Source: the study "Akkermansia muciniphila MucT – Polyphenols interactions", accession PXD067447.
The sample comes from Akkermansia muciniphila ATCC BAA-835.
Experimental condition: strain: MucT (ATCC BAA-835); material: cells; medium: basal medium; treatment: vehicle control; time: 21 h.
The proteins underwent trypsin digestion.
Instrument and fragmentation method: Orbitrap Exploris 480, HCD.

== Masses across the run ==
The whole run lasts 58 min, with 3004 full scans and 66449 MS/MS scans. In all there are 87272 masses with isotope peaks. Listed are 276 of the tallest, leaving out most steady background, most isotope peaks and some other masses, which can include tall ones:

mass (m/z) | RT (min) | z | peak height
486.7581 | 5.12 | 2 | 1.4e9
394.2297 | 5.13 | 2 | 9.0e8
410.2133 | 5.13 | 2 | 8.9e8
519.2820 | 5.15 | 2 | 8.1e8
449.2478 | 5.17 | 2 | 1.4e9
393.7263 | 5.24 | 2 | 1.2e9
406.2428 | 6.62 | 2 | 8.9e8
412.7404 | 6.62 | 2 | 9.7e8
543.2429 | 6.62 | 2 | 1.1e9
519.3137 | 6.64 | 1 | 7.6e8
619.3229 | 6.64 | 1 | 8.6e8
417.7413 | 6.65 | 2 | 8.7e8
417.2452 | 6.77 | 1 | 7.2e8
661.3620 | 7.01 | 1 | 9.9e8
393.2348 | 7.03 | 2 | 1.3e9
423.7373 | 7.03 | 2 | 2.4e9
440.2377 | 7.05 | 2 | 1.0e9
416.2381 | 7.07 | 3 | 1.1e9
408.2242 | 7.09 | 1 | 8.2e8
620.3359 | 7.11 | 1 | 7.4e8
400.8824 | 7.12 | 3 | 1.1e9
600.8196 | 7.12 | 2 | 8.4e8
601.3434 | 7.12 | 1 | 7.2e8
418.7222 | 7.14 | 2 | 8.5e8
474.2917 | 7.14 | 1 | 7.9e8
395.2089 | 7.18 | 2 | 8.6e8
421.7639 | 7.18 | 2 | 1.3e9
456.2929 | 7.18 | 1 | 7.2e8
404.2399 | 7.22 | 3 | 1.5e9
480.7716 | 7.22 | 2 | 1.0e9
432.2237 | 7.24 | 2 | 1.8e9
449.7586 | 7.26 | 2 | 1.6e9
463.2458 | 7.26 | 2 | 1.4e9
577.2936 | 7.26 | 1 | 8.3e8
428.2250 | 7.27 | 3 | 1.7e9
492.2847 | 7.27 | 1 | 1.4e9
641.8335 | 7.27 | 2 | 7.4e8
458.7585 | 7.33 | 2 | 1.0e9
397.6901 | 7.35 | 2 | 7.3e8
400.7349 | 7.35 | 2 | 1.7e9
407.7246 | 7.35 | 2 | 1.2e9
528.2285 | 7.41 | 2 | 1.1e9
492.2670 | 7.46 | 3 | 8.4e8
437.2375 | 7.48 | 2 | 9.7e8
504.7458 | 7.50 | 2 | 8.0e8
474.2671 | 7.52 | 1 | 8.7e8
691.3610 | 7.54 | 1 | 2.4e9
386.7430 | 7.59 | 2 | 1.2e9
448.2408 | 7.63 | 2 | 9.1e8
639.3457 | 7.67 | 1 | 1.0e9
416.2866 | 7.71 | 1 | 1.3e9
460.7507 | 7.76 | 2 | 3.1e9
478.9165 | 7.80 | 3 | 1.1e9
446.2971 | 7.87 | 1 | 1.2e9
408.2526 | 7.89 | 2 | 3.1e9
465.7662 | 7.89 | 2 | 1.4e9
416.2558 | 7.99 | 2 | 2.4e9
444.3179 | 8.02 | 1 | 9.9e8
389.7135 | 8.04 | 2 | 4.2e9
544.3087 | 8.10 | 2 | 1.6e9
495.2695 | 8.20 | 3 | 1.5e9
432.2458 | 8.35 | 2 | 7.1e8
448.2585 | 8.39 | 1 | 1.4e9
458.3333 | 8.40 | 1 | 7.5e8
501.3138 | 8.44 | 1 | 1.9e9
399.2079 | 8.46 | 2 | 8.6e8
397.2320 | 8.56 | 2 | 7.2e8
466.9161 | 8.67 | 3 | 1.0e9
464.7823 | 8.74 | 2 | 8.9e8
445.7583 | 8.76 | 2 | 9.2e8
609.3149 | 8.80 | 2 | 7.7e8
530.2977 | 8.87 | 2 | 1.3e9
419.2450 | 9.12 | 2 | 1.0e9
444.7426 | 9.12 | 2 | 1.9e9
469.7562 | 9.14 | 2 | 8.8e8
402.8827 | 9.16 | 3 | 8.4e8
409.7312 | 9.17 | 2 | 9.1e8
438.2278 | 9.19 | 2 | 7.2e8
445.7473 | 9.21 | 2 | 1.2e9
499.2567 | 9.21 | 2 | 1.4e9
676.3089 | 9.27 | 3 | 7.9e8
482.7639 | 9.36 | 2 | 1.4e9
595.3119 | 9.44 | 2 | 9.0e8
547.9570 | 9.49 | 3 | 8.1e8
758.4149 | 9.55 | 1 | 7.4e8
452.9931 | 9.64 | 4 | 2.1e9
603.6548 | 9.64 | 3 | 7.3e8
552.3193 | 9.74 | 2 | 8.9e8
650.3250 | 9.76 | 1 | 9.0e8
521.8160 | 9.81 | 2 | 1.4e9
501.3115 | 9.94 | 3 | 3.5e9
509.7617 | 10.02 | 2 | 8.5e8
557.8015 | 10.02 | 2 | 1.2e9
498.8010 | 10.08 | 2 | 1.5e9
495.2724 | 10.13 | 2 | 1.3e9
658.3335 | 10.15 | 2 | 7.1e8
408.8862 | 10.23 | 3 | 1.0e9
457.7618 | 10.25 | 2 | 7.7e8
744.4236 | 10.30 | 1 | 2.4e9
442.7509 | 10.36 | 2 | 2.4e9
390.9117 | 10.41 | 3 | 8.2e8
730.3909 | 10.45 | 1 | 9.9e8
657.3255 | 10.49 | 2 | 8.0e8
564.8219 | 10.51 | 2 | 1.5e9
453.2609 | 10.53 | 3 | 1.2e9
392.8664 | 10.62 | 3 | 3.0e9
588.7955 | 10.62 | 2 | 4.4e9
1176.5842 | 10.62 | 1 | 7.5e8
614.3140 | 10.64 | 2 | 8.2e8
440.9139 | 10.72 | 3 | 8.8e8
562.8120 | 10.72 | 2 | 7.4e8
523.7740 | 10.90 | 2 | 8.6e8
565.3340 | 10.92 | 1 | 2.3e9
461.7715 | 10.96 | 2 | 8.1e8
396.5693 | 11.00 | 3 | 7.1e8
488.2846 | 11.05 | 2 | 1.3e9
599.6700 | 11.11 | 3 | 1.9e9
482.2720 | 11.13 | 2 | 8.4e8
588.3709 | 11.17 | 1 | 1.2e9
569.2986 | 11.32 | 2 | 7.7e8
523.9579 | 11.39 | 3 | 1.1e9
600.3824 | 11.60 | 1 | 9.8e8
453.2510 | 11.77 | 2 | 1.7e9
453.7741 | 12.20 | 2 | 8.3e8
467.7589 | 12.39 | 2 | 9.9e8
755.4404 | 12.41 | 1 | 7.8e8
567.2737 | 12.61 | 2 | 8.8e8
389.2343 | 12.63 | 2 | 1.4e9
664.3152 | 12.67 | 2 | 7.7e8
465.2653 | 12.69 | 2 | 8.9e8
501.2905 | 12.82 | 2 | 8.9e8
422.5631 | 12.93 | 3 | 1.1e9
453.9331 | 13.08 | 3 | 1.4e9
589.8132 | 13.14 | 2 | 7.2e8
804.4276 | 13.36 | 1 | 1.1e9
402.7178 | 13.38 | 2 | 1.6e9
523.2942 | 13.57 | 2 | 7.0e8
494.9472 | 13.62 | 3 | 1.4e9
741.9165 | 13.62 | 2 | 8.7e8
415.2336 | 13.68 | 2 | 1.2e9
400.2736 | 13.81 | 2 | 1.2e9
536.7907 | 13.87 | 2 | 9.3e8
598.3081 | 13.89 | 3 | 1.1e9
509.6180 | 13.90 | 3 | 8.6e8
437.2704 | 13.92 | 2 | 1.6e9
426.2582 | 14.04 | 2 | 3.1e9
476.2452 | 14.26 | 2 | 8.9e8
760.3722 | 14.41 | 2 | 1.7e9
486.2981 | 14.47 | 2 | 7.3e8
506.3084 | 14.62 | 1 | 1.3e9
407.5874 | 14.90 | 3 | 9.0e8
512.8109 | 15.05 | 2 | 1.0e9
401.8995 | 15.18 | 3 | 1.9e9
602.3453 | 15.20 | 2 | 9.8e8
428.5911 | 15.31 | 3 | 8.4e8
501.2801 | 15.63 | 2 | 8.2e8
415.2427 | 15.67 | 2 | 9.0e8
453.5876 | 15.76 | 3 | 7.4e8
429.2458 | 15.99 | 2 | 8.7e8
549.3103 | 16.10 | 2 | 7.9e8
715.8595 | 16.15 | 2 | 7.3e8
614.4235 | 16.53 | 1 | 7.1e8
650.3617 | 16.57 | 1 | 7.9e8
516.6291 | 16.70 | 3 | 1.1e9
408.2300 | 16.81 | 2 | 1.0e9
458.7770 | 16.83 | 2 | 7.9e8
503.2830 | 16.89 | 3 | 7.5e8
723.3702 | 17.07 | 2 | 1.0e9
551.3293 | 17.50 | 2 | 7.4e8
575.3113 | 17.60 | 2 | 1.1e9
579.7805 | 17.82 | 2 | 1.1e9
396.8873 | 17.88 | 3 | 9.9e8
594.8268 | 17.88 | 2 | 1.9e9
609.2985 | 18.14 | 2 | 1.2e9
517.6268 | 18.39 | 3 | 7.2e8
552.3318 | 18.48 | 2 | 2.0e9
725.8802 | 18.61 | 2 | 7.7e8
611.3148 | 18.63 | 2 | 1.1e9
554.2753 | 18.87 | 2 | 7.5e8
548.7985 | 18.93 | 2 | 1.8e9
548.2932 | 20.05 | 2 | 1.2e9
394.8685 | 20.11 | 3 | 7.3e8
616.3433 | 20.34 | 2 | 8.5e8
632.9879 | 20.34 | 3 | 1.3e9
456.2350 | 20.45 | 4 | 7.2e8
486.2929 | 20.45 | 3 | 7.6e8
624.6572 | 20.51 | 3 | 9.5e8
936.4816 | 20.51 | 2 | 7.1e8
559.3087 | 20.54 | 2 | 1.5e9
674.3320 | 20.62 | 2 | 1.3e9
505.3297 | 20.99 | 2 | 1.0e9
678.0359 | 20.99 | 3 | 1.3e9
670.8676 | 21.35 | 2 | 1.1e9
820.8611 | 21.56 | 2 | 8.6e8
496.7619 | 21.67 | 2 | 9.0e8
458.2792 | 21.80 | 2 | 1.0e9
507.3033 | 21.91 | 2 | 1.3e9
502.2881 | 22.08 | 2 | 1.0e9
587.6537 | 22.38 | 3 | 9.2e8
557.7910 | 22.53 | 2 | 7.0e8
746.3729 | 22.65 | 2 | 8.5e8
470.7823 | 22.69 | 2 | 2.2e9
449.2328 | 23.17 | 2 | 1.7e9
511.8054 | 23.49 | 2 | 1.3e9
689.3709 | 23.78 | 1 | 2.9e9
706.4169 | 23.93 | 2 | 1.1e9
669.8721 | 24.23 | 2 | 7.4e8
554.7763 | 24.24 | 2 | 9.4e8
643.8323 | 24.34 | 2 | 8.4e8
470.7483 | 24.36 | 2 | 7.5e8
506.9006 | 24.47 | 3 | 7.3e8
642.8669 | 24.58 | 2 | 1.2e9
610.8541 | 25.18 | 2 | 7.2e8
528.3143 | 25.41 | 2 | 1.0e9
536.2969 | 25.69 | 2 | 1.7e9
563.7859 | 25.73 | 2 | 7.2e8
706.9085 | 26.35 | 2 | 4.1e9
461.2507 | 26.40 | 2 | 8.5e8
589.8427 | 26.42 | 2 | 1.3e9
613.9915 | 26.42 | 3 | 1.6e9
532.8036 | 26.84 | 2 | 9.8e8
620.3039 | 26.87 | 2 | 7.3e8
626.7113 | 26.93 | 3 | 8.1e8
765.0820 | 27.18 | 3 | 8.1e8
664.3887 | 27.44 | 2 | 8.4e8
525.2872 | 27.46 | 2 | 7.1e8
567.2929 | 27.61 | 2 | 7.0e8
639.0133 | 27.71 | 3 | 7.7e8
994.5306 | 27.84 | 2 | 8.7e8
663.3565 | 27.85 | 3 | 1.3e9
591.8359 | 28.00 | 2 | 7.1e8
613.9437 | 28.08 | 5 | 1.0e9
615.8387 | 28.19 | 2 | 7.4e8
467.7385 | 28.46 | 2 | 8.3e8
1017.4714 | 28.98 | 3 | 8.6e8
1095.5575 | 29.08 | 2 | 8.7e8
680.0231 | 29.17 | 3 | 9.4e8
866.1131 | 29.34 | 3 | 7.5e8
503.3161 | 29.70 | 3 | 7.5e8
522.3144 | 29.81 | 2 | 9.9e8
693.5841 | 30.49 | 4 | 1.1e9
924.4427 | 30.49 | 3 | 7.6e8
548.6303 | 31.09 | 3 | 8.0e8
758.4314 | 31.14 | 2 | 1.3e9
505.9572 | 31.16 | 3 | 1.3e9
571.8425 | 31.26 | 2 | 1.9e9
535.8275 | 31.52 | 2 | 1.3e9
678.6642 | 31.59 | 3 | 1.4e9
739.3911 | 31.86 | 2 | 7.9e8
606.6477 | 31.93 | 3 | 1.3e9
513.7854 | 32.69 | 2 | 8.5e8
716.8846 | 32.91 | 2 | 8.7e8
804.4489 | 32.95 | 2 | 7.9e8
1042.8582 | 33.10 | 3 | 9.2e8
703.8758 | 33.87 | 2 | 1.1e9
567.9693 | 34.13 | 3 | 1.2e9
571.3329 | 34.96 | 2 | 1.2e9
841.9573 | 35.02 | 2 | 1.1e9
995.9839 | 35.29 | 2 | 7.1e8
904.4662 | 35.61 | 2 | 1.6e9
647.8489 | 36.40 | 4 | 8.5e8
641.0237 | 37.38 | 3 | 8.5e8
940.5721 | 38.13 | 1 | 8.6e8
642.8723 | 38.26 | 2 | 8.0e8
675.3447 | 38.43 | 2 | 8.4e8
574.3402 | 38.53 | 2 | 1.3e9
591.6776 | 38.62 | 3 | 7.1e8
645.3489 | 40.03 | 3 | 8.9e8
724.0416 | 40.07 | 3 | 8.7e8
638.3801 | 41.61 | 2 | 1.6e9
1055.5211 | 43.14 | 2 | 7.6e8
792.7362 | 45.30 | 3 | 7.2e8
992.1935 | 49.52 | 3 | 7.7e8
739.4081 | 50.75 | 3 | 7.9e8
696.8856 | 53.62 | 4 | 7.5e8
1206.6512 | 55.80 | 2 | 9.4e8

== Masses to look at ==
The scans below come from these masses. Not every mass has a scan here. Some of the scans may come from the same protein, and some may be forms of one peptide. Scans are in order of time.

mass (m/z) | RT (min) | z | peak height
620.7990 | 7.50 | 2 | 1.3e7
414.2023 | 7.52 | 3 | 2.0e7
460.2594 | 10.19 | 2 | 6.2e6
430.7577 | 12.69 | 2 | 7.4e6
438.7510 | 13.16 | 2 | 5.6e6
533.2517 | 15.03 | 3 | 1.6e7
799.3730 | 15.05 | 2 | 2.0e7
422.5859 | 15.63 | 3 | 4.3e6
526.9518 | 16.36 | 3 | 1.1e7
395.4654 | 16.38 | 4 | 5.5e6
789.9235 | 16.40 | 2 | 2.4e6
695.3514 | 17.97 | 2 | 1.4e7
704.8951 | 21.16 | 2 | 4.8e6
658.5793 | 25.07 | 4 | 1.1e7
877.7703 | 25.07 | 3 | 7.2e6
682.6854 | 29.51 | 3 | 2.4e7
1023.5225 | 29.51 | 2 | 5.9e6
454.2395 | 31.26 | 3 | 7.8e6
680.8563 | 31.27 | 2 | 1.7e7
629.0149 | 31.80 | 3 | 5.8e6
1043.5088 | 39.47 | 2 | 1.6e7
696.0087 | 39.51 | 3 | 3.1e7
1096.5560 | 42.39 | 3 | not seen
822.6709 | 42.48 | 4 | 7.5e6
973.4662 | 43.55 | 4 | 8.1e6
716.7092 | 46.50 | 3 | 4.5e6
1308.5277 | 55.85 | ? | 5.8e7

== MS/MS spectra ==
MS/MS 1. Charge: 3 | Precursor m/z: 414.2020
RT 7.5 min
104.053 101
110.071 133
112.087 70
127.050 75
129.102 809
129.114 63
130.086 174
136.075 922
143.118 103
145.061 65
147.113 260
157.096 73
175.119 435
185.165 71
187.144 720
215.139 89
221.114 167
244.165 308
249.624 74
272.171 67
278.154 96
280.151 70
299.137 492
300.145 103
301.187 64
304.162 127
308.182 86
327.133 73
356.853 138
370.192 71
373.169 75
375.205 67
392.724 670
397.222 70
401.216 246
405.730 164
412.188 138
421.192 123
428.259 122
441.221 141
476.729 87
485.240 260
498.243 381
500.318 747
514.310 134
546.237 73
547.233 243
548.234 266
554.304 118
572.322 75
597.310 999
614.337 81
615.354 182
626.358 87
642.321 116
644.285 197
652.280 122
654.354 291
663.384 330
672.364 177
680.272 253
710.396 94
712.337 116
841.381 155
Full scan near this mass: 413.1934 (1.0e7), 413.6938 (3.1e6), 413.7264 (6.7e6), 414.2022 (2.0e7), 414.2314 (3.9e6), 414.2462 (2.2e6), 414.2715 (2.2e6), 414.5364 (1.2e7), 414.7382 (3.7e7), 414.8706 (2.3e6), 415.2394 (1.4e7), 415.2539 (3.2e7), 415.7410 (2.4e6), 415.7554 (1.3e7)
Top candidate: GDVKEDVGHER, 99%
Annotation: imm H (110.071) | imm R-NH3 (112.087) | imm R (129.114) | a2 (145.061) | y1 (175.119) | y3++ (221.114) | y4++ (249.624) | y2 (304.162) | y9+++ (356.853) | int KED (373.169) | y7-H2O++ (412.188) | y7++ (421.192) | y3 (441.221) | y8-NH3++ (476.729) | y8++ (485.240) | y4 (498.243) | y5 (597.310) | b6 (644.285) | y6 (712.337) | y7 (841.381)
Likely also present: TIGRPER/2 at m/z 414.74, with b2 (215.139) | y3 (401.216) | b4 (428.259) | y5 (614.337) | b6 (654.354)

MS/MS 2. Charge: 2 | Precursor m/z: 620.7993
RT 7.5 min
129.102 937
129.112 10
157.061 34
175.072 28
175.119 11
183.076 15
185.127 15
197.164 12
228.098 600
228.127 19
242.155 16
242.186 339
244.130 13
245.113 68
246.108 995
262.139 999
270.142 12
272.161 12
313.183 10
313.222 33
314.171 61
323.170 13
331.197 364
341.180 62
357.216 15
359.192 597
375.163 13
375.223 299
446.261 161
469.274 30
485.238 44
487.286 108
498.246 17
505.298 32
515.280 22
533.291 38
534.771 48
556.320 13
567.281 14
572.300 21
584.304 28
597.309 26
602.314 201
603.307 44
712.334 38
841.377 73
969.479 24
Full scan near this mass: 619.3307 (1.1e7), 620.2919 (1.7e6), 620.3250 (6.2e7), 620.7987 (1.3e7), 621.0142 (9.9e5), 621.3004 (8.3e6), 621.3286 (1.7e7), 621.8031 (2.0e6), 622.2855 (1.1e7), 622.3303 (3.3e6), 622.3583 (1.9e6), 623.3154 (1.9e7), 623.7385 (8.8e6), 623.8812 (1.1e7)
Same neutral mass as scan 1, at another charge and at about the same time. Shared peaks include that scan's y1, y4, y5, y6, y7 and y8++.
Top candidate: GDVKEDVGHER, 90%
Annotation: imm R (129.112) | y1 (175.119) | a3 (244.130) | y8++ (485.238) | y4 (498.246) | y9++ (534.771) | y5 (597.309) | y6 (712.334) | y7 (841.377) | y8 (969.479)

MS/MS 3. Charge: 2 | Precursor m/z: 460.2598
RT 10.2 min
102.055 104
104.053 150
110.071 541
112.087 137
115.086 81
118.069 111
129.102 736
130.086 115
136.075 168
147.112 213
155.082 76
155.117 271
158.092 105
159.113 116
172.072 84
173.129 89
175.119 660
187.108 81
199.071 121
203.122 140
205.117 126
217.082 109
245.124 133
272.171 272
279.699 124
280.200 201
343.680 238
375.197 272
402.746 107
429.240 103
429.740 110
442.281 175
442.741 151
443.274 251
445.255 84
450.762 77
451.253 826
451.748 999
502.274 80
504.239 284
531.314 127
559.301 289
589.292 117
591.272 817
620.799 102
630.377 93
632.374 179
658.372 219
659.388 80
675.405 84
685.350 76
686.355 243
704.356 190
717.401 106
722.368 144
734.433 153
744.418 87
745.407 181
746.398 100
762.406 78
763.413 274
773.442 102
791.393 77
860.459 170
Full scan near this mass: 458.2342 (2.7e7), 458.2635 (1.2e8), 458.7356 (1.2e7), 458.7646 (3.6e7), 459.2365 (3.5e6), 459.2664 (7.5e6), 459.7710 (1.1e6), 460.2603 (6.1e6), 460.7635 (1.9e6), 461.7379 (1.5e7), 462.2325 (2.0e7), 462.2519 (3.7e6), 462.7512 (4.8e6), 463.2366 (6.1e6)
Top candidate: RMTGIVSR, 99%
Annotation: imm M (104.053) | imm R-NH3 (112.087) | y1-NH3 (158.092) | y1 (175.119) | y2-NH3 (245.124) | prec-H2O++ (451.253) | prec-NH3++ (451.748) | b5 (559.301) | a6 (630.377) | y6 (632.374) | b6 (658.372) | b7 (745.407) | y7-NH3 (746.398) | y7 (763.413)

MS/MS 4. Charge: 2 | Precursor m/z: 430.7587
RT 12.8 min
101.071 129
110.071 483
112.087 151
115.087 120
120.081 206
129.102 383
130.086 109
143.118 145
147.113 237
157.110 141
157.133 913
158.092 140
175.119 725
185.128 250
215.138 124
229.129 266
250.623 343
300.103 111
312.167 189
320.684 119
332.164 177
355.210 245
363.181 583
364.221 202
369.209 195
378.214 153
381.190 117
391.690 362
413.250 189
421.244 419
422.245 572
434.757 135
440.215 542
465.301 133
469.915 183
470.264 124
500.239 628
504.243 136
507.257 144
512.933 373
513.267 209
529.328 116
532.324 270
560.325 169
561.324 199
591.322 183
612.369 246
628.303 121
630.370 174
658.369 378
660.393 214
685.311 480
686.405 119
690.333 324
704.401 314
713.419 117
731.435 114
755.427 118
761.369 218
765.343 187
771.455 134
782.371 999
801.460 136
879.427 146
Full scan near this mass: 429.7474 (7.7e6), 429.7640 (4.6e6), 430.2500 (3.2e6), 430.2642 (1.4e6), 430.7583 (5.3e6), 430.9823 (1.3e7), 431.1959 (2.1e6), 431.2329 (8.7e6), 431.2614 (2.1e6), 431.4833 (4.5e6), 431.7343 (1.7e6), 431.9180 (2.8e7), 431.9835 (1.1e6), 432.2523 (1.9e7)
Top candidate: RIYVPGR, 98%
Annotation: imm R-NH3 (112.087) | y1-H2O (157.110) | y1-NH3 (158.092) | y1 (175.119) | y3-NH3 (312.167) | prec-NH3++ (422.245) | b4 (532.324) | y5 (591.322) | b6 (686.405) | y6 (704.401)
Likely also present: ALEKRPFPPGQHGMR/4 at m/z 430.98, with b2 (185.128) | y3 (363.181) | y4 (500.239) | y7 (782.371) | y8 (879.427)

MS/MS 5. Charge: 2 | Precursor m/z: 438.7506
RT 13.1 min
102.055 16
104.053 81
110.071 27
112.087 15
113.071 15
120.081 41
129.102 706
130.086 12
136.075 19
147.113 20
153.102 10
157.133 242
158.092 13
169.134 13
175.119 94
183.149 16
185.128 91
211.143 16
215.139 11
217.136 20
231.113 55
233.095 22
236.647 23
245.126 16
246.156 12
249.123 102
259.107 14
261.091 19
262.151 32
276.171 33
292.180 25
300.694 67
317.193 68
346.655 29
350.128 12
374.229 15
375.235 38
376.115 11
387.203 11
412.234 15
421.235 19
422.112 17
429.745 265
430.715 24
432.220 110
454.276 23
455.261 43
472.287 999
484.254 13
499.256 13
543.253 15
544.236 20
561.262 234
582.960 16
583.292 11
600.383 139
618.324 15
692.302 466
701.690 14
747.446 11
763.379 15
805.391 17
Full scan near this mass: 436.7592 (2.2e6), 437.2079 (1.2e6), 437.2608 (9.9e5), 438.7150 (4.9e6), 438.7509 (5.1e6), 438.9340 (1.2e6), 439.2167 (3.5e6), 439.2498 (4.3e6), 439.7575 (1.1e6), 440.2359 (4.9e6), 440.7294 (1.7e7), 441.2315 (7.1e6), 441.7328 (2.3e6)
Top candidate: EFKPLSR, 99%
Annotation: a1 (102.055) | imm R-NH3 (112.087) | imm F (120.081) | y1-NH3 (158.092) | y1 (175.119) | int PL-CO (183.149) | int PL (211.143) | y4++ (236.647) | y2-NH3 (245.126) | a2 (249.123) | b2-H2O (259.107) | y2 (262.151) | int FK (276.171) | y5-NH3++ (292.180) | y5++ (300.694) | y6++ (374.229) | y3 (375.235) | b3-H2O (387.203) | prec-H2O++ (429.745) | y4-H2O (454.276) | y4-NH3 (455.261) | y4 (472.287) | b4-H2O (484.254) | y5 (600.383) | y6 (747.446)
Likely also present: ALMEDAAR/2 at m/z 438.72, with b2 (185.128) | y2 (246.156) | y3 (317.193) | y4 (432.220) | y5 (561.262) | y6 (692.302) | y7 (805.391)

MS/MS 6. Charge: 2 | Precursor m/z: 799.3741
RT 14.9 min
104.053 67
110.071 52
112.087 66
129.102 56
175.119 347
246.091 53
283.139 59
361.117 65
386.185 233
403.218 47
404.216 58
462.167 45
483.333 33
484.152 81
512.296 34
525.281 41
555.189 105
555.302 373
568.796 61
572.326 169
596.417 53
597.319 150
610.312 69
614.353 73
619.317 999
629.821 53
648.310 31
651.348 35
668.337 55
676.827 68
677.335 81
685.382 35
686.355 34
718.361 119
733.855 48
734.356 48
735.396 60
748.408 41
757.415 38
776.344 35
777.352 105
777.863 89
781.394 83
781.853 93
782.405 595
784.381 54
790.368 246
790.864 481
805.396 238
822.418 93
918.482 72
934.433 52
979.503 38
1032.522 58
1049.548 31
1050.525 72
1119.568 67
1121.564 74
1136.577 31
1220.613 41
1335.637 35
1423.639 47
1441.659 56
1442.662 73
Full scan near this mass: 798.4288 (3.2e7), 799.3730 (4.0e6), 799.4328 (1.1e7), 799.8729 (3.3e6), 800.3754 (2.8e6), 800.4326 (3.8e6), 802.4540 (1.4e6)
Top candidate: MNDTSNLSYPGSRR, 99%
Annotation: imm M (104.053) | imm R-NH3 (112.087) | y1 (175.119) | b2 (246.091) | b3 (361.117) | b4 (462.167) | y9++ (525.281) | y5-NH3 (555.302) | y10++ (568.796) | y5 (572.326) | y11-H2O++ (610.312) | y11++ (619.317) | y12++ (676.827) | y12++ isotope (677.335) | y6-NH3 (718.361) | y13++ (733.855) | y13++ isotope (734.356) | y6 (735.396) | prec-H2O++ (790.368) | prec-NH3++ (790.864) | y7-NH3 (805.396) | y7 (822.418) | y8-NH3 (918.482) | y9-NH3 (1032.522) | y9 (1049.548) | y10-NH3 (1119.568) | y10 (1136.577) | y11-NH3 (1220.613) | y12-NH3 (1335.637) | b13 (1423.639)

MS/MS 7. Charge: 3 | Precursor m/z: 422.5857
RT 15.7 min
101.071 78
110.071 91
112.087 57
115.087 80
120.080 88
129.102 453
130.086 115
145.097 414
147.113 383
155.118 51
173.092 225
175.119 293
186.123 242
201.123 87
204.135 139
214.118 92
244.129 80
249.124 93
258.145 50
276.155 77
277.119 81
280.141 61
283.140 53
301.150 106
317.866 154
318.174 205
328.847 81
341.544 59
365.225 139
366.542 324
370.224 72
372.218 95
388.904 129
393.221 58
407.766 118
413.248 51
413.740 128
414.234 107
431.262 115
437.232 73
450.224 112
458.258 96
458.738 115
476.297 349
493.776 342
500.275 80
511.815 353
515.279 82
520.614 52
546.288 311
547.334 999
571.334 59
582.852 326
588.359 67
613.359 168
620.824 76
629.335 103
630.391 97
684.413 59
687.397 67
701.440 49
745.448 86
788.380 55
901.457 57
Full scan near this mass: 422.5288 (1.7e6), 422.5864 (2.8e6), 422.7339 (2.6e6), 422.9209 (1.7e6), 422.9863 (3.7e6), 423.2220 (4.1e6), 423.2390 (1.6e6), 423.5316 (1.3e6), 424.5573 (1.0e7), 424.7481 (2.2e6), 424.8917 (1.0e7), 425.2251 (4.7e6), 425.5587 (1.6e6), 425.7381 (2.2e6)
Top candidate: TAAAHLLGISRR, 99%
Annotation: imm H (110.071) | imm R-NH3 (112.087) | a2 (145.097) | b2 (173.092) | y1 (175.119) | int AAA (214.118) | b3 (244.129) | int GIS (258.145) | int AAH (280.141) | y9+++ (341.544) | y10+++ (365.225) | y11+++ (388.904) | y7++ (407.766) | y8++ (476.297) | y9++ (511.815) | y10++ (547.334) | y5-NH3 (571.334) | y11++ (582.852) | y5 (588.359) | y6-NH3 (684.413) | y6 (701.440)

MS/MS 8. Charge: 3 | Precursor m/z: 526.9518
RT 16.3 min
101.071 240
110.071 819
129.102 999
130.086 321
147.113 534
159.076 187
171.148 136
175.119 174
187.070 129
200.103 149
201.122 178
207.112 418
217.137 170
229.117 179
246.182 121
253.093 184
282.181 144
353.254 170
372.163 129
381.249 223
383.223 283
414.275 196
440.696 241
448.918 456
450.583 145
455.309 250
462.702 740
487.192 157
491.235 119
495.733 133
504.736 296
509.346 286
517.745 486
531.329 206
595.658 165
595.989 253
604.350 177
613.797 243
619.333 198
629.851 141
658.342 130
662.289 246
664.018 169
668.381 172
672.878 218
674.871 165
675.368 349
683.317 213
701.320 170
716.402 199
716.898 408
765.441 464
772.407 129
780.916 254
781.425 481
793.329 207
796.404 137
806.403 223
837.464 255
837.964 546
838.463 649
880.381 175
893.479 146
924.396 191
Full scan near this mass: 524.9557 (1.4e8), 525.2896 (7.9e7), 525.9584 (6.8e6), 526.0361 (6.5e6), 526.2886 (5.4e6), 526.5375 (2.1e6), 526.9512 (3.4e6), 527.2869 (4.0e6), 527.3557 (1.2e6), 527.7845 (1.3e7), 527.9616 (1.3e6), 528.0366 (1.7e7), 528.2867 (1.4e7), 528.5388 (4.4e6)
Top candidate: SFHDLTLPHANAKK, 99%
Annotation: imm H (110.071) | y1-H2O (129.102) | y1-NH3 (130.086) | y1 (147.113) | a2 (207.112) | b3 (372.163) | y7++ (383.223) | y12+++ (448.918) | b4 (487.192) | int PHANA (491.235) | y5 (531.329) | y11++ (604.350) | int PHANAK (619.333) | y6 (668.381) | y12++ (672.878) | b6-H2O (683.317) | b6 (701.320) | y7 (765.441) | b7-H2O (796.404)

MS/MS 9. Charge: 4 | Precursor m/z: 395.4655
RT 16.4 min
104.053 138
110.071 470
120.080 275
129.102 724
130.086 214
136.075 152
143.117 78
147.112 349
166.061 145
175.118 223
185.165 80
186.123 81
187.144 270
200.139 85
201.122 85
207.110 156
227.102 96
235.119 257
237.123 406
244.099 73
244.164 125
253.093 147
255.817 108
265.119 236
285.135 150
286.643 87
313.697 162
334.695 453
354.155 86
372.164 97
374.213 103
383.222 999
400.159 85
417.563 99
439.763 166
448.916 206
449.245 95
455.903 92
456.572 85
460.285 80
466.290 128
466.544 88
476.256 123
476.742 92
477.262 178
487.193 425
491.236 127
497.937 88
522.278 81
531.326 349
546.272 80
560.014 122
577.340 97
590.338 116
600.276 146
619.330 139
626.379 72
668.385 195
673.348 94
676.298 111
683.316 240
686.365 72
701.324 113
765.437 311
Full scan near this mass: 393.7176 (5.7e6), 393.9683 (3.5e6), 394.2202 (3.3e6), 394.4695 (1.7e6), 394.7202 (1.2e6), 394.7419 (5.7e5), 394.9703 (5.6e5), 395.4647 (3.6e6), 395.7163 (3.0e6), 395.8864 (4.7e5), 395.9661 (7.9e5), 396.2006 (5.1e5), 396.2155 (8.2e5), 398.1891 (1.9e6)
The same neutral mass as scan 8, in a different charge state and at about the same time. The peaks in common include that scan's b4, b6, y1, y5, y6, y7, y7++ and y12+++.
Top candidate: SFHDLTLPHANAKK, 99%
Annotation: imm H (110.071) | imm F (120.080) | y1-H2O (129.102) | y1-NH3 (130.086) | y1 (147.112) | int AK (200.139) | a2 (207.110) | int PH (235.119) | b4++ (244.099) | int HD (253.093) | y7+++ (255.817) | int FH (285.135) | y6++ (334.695) | b3-H2O (354.155) | b3 (372.164) | y7++ (383.222) | int FHD (400.159) | y8++ (439.763) | y12+++ (448.916) | y4 (460.285) | b4 (487.193) | int PHANA (491.236) | y13+++ (497.937) | y5 (531.326) | b5 (600.276) | int PHANAK (619.330) | y6 (668.385) | b6-H2O (683.316) | b6 (701.324) | y7 (765.437)

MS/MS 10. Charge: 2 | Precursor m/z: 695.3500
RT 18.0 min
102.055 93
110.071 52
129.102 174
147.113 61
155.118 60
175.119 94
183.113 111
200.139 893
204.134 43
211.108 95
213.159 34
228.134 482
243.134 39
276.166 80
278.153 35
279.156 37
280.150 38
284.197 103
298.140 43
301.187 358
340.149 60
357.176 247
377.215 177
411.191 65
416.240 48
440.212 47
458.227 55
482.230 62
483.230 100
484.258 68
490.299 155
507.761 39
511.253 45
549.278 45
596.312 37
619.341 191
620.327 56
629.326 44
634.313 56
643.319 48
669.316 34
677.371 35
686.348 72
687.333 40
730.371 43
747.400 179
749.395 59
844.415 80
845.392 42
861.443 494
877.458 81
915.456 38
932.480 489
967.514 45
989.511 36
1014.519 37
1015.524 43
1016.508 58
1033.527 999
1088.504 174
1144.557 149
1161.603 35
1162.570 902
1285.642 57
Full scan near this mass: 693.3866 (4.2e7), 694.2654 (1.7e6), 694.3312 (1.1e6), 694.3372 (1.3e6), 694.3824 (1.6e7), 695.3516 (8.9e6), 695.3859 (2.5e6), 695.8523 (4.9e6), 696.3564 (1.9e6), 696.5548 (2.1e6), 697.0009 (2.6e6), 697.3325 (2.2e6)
Top candidate: NLETANQELTTR, 99%
Annotation: imm E (102.055) | y1 (175.119) | a2 (200.139) | b2-NH3 (211.108) | b2 (228.134) | int LE (243.134) | y2 (276.166) | b3-NH3 (340.149) | b3 (357.176) | y3 (377.215) | b4-H2O (440.212) | b4 (458.227) | y4 (490.299) | b5-H2O (511.253) | y5 (619.341) | y11-H2O++ (629.326) | prec-H2O++ (686.348) | y6-NH3 (730.371) | y6 (747.400) | y7-NH3 (844.415) | y7 (861.443) | y8-NH3 (915.456) | y8 (932.480) | y9-H2O (1015.524) | y9-NH3 (1016.508) | y9 (1033.527) | y10-H2O (1144.557) | y10 (1162.570)

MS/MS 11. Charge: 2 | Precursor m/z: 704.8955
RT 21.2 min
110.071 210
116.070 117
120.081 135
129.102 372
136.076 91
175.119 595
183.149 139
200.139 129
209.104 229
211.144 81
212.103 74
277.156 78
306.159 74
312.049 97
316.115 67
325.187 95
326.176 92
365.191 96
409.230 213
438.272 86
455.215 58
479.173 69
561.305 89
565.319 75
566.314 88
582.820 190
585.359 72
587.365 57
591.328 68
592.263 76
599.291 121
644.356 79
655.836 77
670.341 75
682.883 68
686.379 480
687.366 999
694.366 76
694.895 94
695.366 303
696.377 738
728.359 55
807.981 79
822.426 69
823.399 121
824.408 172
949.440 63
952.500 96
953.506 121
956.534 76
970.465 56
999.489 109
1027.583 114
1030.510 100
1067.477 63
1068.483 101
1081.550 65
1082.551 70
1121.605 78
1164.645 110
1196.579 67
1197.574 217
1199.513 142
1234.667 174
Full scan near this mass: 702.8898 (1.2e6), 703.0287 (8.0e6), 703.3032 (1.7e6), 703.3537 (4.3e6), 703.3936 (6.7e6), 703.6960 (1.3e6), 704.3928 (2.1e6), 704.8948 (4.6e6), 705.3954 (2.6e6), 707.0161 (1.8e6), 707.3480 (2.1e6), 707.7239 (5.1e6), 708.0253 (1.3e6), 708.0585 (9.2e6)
Top candidate: NIHATREWILR, 99%
Annotation: imm H (110.071) | y1 (175.119) | a2 (200.139) | b3 (365.191) | b9++ (561.305) | y9-NH3++ (582.820) | y4 (587.365) | y9++ (591.328) | prec-NH3++ (696.377) | b7 (822.426) | y7-NH3 (956.534) | y8-NH3 (1027.583) | b9 (1121.605) | y9-NH3 (1164.645) | b10 (1234.667)

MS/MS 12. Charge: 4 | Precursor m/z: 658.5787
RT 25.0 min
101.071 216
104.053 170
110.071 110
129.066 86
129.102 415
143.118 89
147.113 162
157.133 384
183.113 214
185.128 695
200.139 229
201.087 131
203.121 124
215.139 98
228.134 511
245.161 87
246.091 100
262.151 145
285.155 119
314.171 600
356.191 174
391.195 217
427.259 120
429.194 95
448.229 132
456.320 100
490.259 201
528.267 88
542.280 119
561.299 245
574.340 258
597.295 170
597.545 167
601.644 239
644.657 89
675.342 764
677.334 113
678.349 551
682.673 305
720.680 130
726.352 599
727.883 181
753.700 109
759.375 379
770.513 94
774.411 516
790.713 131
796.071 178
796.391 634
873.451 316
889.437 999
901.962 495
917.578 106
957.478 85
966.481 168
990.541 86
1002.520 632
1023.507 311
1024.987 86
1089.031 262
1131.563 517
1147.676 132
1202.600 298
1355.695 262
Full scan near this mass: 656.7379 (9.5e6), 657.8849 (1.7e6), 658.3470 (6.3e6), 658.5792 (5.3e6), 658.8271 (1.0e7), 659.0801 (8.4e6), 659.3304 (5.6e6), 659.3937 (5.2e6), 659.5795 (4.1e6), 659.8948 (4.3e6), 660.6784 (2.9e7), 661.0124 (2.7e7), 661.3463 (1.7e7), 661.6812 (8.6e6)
Top candidate: AGVQVMNEGPGHVPMHLIRENMSK, 99%
Annotation: a2 (101.071) | imm M (104.053) | imm H (110.071) | b2 (129.066) | y1-H2O (129.102) | y1 (147.113) | a3 (200.139) | b3 (228.134) | int MN (246.091) | int GVQ (285.155) | b4 (356.191) | y16+++ (601.644) | y17+++ (644.657) | b19+++ (675.342) | y11++ (678.349) | y18+++ (682.673) | y19+++ (726.352) | y12++ (727.883) | y20+++ (759.375) | y15++ (873.451) | y16++ (901.962) | y17-H2O++ (957.478) | y17++ (966.481) | y8 (990.541) | y18++ (1023.507) | y19++ (1089.031) | y11 (1355.695)

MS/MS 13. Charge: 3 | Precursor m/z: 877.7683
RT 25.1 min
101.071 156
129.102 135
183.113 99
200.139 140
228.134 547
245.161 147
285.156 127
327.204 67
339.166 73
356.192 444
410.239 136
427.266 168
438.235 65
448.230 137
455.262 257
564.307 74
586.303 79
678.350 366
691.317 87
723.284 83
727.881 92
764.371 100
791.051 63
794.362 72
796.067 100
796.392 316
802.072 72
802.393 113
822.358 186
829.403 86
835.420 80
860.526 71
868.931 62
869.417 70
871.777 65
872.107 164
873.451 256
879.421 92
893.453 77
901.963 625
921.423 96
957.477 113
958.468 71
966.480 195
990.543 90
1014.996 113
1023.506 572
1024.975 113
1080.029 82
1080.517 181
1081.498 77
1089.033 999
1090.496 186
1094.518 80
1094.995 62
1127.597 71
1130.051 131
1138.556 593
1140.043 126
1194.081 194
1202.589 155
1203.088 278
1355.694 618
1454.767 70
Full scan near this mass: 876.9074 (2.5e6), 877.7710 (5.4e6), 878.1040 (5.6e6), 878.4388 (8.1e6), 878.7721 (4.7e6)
Same neutral mass as scan 12, in a different charge state and at about the same time. Shared peaks include scan 12's y11, y11++, y12++, y15++, y16++, y17++, y18++ and y19++.
Top candidate: AGVQVMNEGPGHVPMHLIRENMSK, 99%
Annotation: a2 (101.071) | y1-H2O (129.102) | a3 (200.139) | b3 (228.134) | int GVQ (285.156) | int VQV (327.204) | b4-NH3 (339.166) | b4 (356.192) | a5 (427.266) | b5-NH3 (438.235) | b5 (455.262) | y9++ (564.307) | b6 (586.303) | y11++ (678.350) | y12++ (727.881) | y6 (764.371) | b17-H2O++ (868.931) | b17-NH3++ (869.417) | prec-H2O+++ (871.777) | prec-NH3+++ (872.107) | y15++ (873.451) | y16-NH3++ (893.453) | y16++ (901.963) | y17-H2O++ (957.477) | y17++ (966.480) | y8 (990.543) | y18-NH3++ (1014.996) | y18++ (1023.506) | y19-H2O++ (1080.029) | y19-NH3++ (1080.517) | y19++ (1089.033) | y9 (1127.597) | y20-NH3++ (1130.051) | y20++ (1138.556) | y21-NH3++ (1194.081) | y21++ (1202.589) | y21++ isotope (1203.088) | y11 (1355.694) | y12 (1454.767)

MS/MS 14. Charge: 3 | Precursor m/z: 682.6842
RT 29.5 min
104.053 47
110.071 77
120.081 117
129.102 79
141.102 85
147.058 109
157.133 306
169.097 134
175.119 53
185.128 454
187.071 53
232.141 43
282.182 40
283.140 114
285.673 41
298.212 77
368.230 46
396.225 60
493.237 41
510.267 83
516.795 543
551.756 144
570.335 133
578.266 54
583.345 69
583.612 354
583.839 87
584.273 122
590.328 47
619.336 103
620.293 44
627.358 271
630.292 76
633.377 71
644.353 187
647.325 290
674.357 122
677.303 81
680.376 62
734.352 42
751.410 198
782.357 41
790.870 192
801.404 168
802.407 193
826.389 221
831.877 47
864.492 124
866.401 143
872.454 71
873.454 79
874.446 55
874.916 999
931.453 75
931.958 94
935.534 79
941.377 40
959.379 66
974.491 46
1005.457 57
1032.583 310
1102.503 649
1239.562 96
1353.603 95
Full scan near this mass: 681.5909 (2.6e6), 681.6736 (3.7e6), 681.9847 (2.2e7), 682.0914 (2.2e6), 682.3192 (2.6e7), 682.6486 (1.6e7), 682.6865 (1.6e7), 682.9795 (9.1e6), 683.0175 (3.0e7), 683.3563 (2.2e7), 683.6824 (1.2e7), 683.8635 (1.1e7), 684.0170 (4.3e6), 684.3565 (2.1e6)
Top candidate: ALIPANINHPECEPMAIGR, 99%
Annotation: imm M (104.053) | imm H (110.071) | int PA-CO (141.102) | a2 (157.133) | int PA (169.097) | y1 (175.119) | b2 (185.128) | y2 (232.141) | int IPA (282.182) | int PAN (283.140) | b3 (298.212) | int IPAN (396.225) | int PANIN (510.267) | y10++ (551.756) | y16+++ (583.612) | y6 (644.353) | int PANINH (647.325) | y12++ (677.303) | y14-NH3++ (782.357) | y14++ (790.870) | y15++ (826.389) | y16-NH3++ (866.401) | y16++ (874.916) | y17++ (931.453) | y17++ isotope (931.958) | y9 (1005.457) | y10 (1102.503) | y11 (1239.562) | y12 (1353.603)
Likely also present: EGFPAIAETFRK/2 at m/z 683.36, with b2 (187.071) | y5 (680.376) | y6 (751.410) | y7 (864.492) | y8 (935.534) | y9 (1032.583)

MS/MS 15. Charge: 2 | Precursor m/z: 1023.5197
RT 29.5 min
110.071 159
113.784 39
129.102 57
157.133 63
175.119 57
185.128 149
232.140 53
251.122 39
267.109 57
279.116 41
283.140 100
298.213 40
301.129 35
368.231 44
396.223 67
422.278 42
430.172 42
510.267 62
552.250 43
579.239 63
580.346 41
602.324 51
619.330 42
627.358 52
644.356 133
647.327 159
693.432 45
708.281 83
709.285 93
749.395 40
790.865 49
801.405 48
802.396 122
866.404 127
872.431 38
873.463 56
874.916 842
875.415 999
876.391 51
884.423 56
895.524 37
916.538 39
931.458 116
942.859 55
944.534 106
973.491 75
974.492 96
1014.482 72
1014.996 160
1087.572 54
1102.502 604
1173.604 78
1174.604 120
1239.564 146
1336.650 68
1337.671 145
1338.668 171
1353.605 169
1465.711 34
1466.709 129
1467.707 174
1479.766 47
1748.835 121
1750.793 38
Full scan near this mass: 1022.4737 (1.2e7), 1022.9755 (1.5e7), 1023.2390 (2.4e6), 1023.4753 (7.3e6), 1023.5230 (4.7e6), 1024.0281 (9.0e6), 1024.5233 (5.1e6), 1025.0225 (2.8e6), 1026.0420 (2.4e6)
Same neutral mass as scan 14, at another charge and at about the same time. Recurring here: scan 14's y2, y6, y10, y11, y12, y14++, y16++ and y17++.
Top candidate: ALIPANINHPECEPMAIGR, 99%
Annotation: imm H (110.071) | a2 (157.133) | y1 (175.119) | b2 (185.128) | y2 (232.140) | int PAN (283.140) | b3 (298.213) | int IPAN (396.223) | int PANIN (510.267) | b6 (580.346) | y6 (644.356) | int PANINH (647.327) | b7 (693.432) | y14++ (790.865) | y16-NH3++ (866.404) | y16++ (874.916) | y16++ isotope (875.415) | a9 (916.538) | y17++ (931.458) | b9 (944.534) | prec-NH3++ (1014.996) | y10 (1102.502) | y11 (1239.564) | y12 (1353.605) | y16 (1748.835)

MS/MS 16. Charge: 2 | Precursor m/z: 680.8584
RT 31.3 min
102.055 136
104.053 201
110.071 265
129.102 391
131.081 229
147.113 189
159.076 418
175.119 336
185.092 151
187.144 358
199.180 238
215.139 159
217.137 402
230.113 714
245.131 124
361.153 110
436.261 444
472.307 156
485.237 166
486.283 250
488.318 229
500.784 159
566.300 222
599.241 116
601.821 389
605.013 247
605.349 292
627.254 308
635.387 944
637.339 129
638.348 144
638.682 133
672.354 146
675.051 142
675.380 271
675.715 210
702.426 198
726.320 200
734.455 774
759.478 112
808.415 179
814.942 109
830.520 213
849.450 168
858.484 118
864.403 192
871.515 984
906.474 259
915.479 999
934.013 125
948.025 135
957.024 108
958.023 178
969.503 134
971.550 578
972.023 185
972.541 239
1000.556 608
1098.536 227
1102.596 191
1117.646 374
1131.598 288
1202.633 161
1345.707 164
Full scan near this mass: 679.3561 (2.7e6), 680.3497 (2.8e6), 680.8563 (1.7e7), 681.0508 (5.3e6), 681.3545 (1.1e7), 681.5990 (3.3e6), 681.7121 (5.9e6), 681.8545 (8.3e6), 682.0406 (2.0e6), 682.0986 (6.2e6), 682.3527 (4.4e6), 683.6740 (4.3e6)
Top candidate: SAAMEHVFSIIR, 99%
Annotation: imm E (102.055) | imm M (104.053) | imm H (110.071) | a2 (131.081) | b2 (159.076) | y1 (175.119) | b3 (230.113) | b4 (361.153) | y7++ (436.261) | y4 (488.318) | y8++ (500.784) | y9++ (566.300) | y10++ (601.821) | b6 (627.254) | y5 (635.387) | y11++ (637.339) | b7 (726.320) | y6 (734.455) | y7 (871.515) | y8 (1000.556) | y9 (1131.598) | y10 (1202.633)

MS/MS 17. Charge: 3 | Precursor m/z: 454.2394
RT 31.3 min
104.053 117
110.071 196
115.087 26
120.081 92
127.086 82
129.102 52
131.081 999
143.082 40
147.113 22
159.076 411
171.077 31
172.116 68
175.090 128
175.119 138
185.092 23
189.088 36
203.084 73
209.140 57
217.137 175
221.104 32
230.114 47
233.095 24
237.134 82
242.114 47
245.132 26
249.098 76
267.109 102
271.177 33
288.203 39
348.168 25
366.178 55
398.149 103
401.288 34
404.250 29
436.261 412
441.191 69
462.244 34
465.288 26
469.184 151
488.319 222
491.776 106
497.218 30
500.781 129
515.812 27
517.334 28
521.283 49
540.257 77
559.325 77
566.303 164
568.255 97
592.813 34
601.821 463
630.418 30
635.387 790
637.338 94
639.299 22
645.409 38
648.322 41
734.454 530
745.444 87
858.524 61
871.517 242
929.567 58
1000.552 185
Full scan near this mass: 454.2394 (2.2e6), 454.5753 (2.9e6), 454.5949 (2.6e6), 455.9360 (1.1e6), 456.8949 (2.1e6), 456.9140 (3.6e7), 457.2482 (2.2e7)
The same neutral mass as scan 16, in a different charge state and at about the same time. Shared peaks include scan 16's y6, y7, y7++, y8, y8++, y9++, y10++ and y11++.
Top candidate: SAAMEHVFSIIR, 99%
Annotation: imm M (104.053) | imm H (110.071) | int AA-CO (115.087) | imm F (120.081) | a2 (131.081) | int AA (143.082) | b2 (159.076) | int AM-CO (175.090) | y1 (175.119) | int AM (203.084) | int HV-CO (209.140) | b3 (230.114) | int HV (237.134) | int EH-H2O (249.098) | int EH (267.109) | y2-NH3 (271.177) | y2 (288.203) | int EHV-H2O (348.168) | int EHV (366.178) | int MEH (398.149) | y3 (401.288) | y7++ (436.261) | int AMEH (469.184) | y4 (488.319) | y8-H2O++ (491.776) | int MEHV (497.218) | y8++ (500.781) | y9++ (566.303) | y10-H2O++ (592.813) | y10++ (601.821) | y5 (635.387) | y11++ (637.338) | y6 (734.454) | y7 (871.517) | y8 (1000.552)
Likely also present: MISTALDLLKEK/3 at m/z 454.60, with y1 (147.113) | b2 (245.132) | y3 (404.250) | y4 (517.334) | y5 (630.418) | y6 (745.444) | y7 (858.524) | y8 (929.567)

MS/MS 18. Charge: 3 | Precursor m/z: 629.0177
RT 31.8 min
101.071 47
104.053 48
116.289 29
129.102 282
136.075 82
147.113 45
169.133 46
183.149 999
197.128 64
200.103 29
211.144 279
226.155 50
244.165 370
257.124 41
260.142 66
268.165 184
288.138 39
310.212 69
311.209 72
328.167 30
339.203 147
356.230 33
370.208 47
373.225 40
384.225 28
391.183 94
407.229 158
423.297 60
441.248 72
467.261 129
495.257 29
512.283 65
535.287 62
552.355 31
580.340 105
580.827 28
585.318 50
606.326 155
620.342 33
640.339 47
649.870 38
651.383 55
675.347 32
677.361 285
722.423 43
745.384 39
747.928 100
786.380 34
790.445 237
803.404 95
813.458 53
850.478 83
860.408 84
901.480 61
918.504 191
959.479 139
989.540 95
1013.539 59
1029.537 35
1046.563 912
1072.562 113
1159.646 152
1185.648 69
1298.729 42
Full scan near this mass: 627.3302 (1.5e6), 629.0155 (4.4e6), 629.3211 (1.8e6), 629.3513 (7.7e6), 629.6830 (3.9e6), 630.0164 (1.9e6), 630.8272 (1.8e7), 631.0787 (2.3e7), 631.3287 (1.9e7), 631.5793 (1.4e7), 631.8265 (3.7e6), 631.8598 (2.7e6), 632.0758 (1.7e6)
Top candidate: MKMPVLLIVDDEKPTR, 90%
Annotation: imm M (104.053) | b2 (260.142) | b3 (391.183) | y11++ (649.870) | y6 (745.384) | y13++ (747.928) | y7 (860.408) | y8 (959.479) | y9 (1072.562) | y10 (1185.648) | y11 (1298.729)

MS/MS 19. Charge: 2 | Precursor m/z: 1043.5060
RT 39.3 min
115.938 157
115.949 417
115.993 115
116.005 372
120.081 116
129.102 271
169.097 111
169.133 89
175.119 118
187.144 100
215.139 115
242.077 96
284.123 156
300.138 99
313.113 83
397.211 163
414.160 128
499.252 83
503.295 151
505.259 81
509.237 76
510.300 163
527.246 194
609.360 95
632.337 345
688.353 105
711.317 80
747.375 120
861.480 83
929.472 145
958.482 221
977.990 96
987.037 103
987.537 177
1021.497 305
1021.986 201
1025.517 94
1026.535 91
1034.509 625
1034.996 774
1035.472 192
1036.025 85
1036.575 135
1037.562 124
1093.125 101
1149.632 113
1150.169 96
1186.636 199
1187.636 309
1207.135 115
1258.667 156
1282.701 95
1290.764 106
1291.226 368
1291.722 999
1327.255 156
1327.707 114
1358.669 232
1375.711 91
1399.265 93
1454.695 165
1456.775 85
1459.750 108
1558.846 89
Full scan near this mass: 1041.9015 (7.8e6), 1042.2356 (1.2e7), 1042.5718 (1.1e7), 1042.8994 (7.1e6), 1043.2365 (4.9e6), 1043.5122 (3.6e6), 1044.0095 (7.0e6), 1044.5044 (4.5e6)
Top candidate: MPAYFTPEFVRDEIASGR, 90%
Annotation: imm F (120.081) | y1 (175.119) | b3 (300.138) | y5 (503.295) | int YFTP (509.237) | y6 (632.337) | y12++ (688.353) | b6 (711.317) | y7 (747.375) | y16++ (929.472) | y17++ (977.990) | prec-H2O++ (1034.509) | prec-NH3++ (1034.996) | y12-NH3 (1358.669) | y12 (1375.711) | b12 (1454.695)

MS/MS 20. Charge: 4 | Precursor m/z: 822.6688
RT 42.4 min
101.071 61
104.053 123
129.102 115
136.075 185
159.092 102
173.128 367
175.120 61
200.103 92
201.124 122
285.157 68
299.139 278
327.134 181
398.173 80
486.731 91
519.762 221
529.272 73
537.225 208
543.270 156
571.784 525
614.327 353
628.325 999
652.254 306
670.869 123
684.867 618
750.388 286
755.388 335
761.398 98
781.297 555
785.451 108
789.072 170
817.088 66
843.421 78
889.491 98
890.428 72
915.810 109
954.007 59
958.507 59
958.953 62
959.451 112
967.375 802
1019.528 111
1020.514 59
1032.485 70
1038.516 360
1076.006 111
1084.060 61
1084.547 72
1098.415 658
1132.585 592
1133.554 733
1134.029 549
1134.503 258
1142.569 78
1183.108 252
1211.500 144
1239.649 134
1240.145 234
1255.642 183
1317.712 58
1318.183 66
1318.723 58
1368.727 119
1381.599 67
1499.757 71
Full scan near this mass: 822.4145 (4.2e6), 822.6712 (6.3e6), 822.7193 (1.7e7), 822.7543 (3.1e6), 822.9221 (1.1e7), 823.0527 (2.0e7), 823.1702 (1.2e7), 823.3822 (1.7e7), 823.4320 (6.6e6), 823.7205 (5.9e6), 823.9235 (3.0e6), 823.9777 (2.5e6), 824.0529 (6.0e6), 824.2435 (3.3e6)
Top candidate: YYAQQGVITPEMEFVAIRENLGREQAFK, 90%
Annotation: imm Q (101.071) | imm M (104.053) | y1-H2O (129.102) | imm Y (136.075) | int QGV (285.157) | a2 (299.139) | b2 (327.134) | b3 (398.173) | y19+++ (755.388) | y6-NH3 (761.398) | y20+++ (789.072) | y15++ (889.491) | y16++ (954.007) | y17++ (1019.528) | y18++ (1084.060) | y19++ (1132.585) | y20++ (1183.108) | y21++ (1239.649) | y21++ isotope (1240.145) | b22++ (1255.642) | y23++ (1317.712)
Likely also present: TVDSFHRELGLIMWEDCGMAR/3 at m/z 822.72, with y1 (175.120) | b2 (201.124) | y5 (537.225) | y6 (652.254) | y7 (781.297) | y8 (967.375) | y9 (1098.415) | b10 (1142.569) | y10 (1211.500) | b12 (1368.727)

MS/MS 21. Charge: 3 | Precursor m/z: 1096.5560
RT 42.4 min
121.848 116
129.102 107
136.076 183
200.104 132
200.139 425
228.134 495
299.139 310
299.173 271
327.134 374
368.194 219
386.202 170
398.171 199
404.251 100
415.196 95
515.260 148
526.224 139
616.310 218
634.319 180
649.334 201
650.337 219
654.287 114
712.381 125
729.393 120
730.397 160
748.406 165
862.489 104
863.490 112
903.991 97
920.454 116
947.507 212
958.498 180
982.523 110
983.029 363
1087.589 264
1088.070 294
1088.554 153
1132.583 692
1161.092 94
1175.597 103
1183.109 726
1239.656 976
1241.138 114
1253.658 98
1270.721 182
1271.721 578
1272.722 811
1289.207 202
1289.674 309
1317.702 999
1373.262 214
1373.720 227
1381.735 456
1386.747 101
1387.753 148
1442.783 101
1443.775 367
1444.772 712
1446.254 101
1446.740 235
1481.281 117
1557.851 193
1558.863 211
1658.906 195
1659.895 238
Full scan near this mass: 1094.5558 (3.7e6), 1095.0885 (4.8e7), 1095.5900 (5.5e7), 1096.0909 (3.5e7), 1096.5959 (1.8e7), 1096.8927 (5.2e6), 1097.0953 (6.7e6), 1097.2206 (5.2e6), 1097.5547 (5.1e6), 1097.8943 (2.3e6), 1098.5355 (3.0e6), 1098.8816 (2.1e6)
Same neutral mass as scan 20, at another charge and at about the same time. Recurring here: that scan's b2, b3, y19++, y20++, y21++ and y23++.
Top candidate: YYAQQGVITPEMEFVAIRENLGREQAFK, 90%
Annotation: y1-H2O (129.102) | imm Y (136.076) | a2 (299.139) | b2 (327.134) | b3 (398.171) | b4 (526.224) | b5 (654.287) | y19++ (1132.583) | y20++ (1183.109) | y21++ (1239.656) | y23++ (1317.702) | y24++ (1381.735) | y12-H2O (1442.783) | y12-NH3 (1443.775) | y26++ (1481.281)
Likely also present: NIASFTIGDPAQLLVNMKEK/2 at m/z 1095.09, with b2 (228.134) | b3 (299.173) | y3 (404.251) | b6 (634.319) | y5 (649.334) | y6 (748.406) | y11 (1270.721)

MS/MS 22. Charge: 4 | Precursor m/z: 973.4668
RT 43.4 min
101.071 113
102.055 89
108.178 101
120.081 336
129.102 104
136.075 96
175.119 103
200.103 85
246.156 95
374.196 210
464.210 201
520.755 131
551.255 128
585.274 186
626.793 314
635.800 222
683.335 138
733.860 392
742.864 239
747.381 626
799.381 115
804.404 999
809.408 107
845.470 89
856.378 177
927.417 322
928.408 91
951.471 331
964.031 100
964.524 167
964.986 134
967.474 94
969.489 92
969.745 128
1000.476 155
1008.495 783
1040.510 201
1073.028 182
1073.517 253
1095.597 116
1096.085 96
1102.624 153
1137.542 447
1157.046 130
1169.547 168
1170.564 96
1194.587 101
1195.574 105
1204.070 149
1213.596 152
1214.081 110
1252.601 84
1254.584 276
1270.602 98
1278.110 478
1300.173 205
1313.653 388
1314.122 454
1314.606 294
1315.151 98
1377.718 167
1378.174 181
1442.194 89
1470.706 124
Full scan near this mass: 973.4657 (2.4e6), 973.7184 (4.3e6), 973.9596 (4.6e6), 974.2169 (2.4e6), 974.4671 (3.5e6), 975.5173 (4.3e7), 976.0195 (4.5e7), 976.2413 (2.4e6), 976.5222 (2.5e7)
Top candidate: SRPDEAAEALETLTMMPRPSELEAQEGFGPSSMVAR, 99%
Annotation: imm Q (101.071) | imm E (102.055) | imm F (120.081) | y1 (175.119) | int AQ (200.103) | y2 (246.156) | y7++ (374.196) | b9++ (464.210) | b10++ (520.755) | b5 (585.274) | b12-H2O++ (626.793) | b12++ (635.800) | y19+++ (683.335) | b14-H2O++ (733.860) | b14++ (742.864) | y7 (747.381) | b15-H2O++ (799.381) | y8 (804.404) | b22+++ (809.408) | b8 (856.378) | b9 (927.417) | y9 (951.471) | b18++ (1000.476) | y10 (1008.495) | b10 (1040.510) | y20++ (1073.028) | y11 (1137.542) | b21++ (1157.046) | b11 (1169.547) | y22-NH3++ (1195.574) | y22++ (1204.070) | b22++ (1213.596) | b12-H2O (1252.601) | y23++ (1254.584) | b12 (1270.602) | b23++ (1278.110) | b24++ (1313.653) | b26++ (1442.194) | b27++ (1470.706)

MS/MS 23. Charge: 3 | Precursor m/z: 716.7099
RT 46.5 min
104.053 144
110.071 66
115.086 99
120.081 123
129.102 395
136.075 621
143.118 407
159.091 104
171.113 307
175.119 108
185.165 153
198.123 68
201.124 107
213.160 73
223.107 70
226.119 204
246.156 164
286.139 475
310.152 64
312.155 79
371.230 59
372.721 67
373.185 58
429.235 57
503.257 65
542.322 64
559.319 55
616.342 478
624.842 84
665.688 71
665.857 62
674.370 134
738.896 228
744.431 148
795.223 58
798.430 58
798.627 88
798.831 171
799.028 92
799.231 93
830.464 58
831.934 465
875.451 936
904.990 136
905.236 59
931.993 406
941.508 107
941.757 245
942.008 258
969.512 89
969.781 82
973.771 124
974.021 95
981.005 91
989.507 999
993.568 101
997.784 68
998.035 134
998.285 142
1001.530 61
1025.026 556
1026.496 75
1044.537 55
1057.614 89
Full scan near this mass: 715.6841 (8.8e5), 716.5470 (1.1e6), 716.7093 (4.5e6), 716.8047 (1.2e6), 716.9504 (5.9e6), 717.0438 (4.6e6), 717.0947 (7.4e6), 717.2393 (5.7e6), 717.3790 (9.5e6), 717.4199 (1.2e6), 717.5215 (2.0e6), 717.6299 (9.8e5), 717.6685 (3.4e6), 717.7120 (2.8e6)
Top candidate: VADLSWEVFRDTLLEQAR, 99%
Annotation: imm F (120.081) | a2 (143.118) | imm W (159.091) | b2 (171.113) | y1 (175.119) | int LS (201.124) | y2 (246.156) | b3 (286.139) | int RDT (373.185) | y4 (503.257) | y5 (616.342) | y10++ (624.842) | y11-NH3++ (665.857) | y11++ (674.370) | y12++ (738.896) | y7 (830.464) | y13++ (831.934) | y14++ (875.451) | y15++ (931.993) | y16++ (989.507) | y17++ (1025.026)

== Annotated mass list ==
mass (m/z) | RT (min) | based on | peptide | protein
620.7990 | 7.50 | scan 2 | GDVKEDVGHER | thiC
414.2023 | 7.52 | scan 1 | GDVKEDVGHER | thiC
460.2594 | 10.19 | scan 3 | RMTGIVSR | thiC
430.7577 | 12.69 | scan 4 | RIYVPGR | thiC
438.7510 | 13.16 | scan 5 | EFKPLSR | Two component, sigma54 specific, transcriptional regulator, Fis family (B2UMU8)
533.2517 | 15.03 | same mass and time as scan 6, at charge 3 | MNDTSNLSYPGSRR | thiC
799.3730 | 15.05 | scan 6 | MNDTSNLSYPGSRR | thiC
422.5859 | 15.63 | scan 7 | TAAAHLLGISRR | Two component, sigma54 specific, transcriptional regulator, Fis family (B2UMU8)
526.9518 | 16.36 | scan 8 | SFHDLTLPHANAKK | thiC
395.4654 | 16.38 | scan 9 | SFHDLTLPHANAKK | thiC
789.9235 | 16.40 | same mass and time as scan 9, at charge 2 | SFHDLTLPHANAKK | thiC
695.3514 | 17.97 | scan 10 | NLETANQELTTR | Two component, sigma54 specific, transcriptional regulator, Fis family (B2UMU8)
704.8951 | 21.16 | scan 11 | NIHATREWILR | thiC
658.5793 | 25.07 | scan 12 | AGVQVMNEGPGHVPMHLIRENMSK | thiC
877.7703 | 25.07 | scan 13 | AGVQVMNEGPGHVPMHLIRENMSK | thiC
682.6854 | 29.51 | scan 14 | ALIPANINHPECEPMAIGR | thiC
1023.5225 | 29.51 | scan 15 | ALIPANINHPECEPMAIGR | thiC
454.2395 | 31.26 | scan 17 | SAAMEHVFSIIR | Two component, sigma54 specific, transcriptional regulator, Fis family (B2UMU8)
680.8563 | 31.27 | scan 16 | SAAMEHVFSIIR | Two component, sigma54 specific, transcriptional regulator, Fis family (B2UMU8)
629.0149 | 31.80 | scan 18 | MKMPVLLIVDDEKPTR | Two component, sigma54 specific, transcriptional regulator, Fis family (B2UMU8)
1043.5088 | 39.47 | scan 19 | MPAYFTPEFVRDEIASGR | thiC
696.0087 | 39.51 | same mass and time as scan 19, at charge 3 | MPAYFTPEFVRDEIASGR | thiC
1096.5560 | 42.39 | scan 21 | YYAQQGVITPEMEFVAIRENLGREQAFK | thiC
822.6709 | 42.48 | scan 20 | YYAQQGVITPEMEFVAIRENLGREQAFK | thiC
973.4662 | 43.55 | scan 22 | SRPDEAAEALETLTMMPRPSELEAQEGFGPSSMVAR | thiC
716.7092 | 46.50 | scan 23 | VADLSWEVFRDTLLEQAR | thiC
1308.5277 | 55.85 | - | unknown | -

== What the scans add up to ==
- Scans 1, 2, 3, 4, 6, 8, 9, 11, 12, 13, 14, 15, 19, 20, 21, 22 and 23: 12 peptides of Phosphomethylpyrimidine synthase (thiC, B2UN46). These scans cover residues 1-20, 84-94, 108-135, 146-181, 198-234, 279-289, 311-328, 351-358, 430-453 and 568-581 of its 607 residues.
- Scans 5, 7, 10, 16, 17 and 18: 5 peptides of Two component, sigma54 specific, transcriptional regulator, Fis family (Amuc_0312, B2UMU8). These scans cover residues 1-16, 122-133, 147-158, 339-345 and 440-451 of its 463 residues.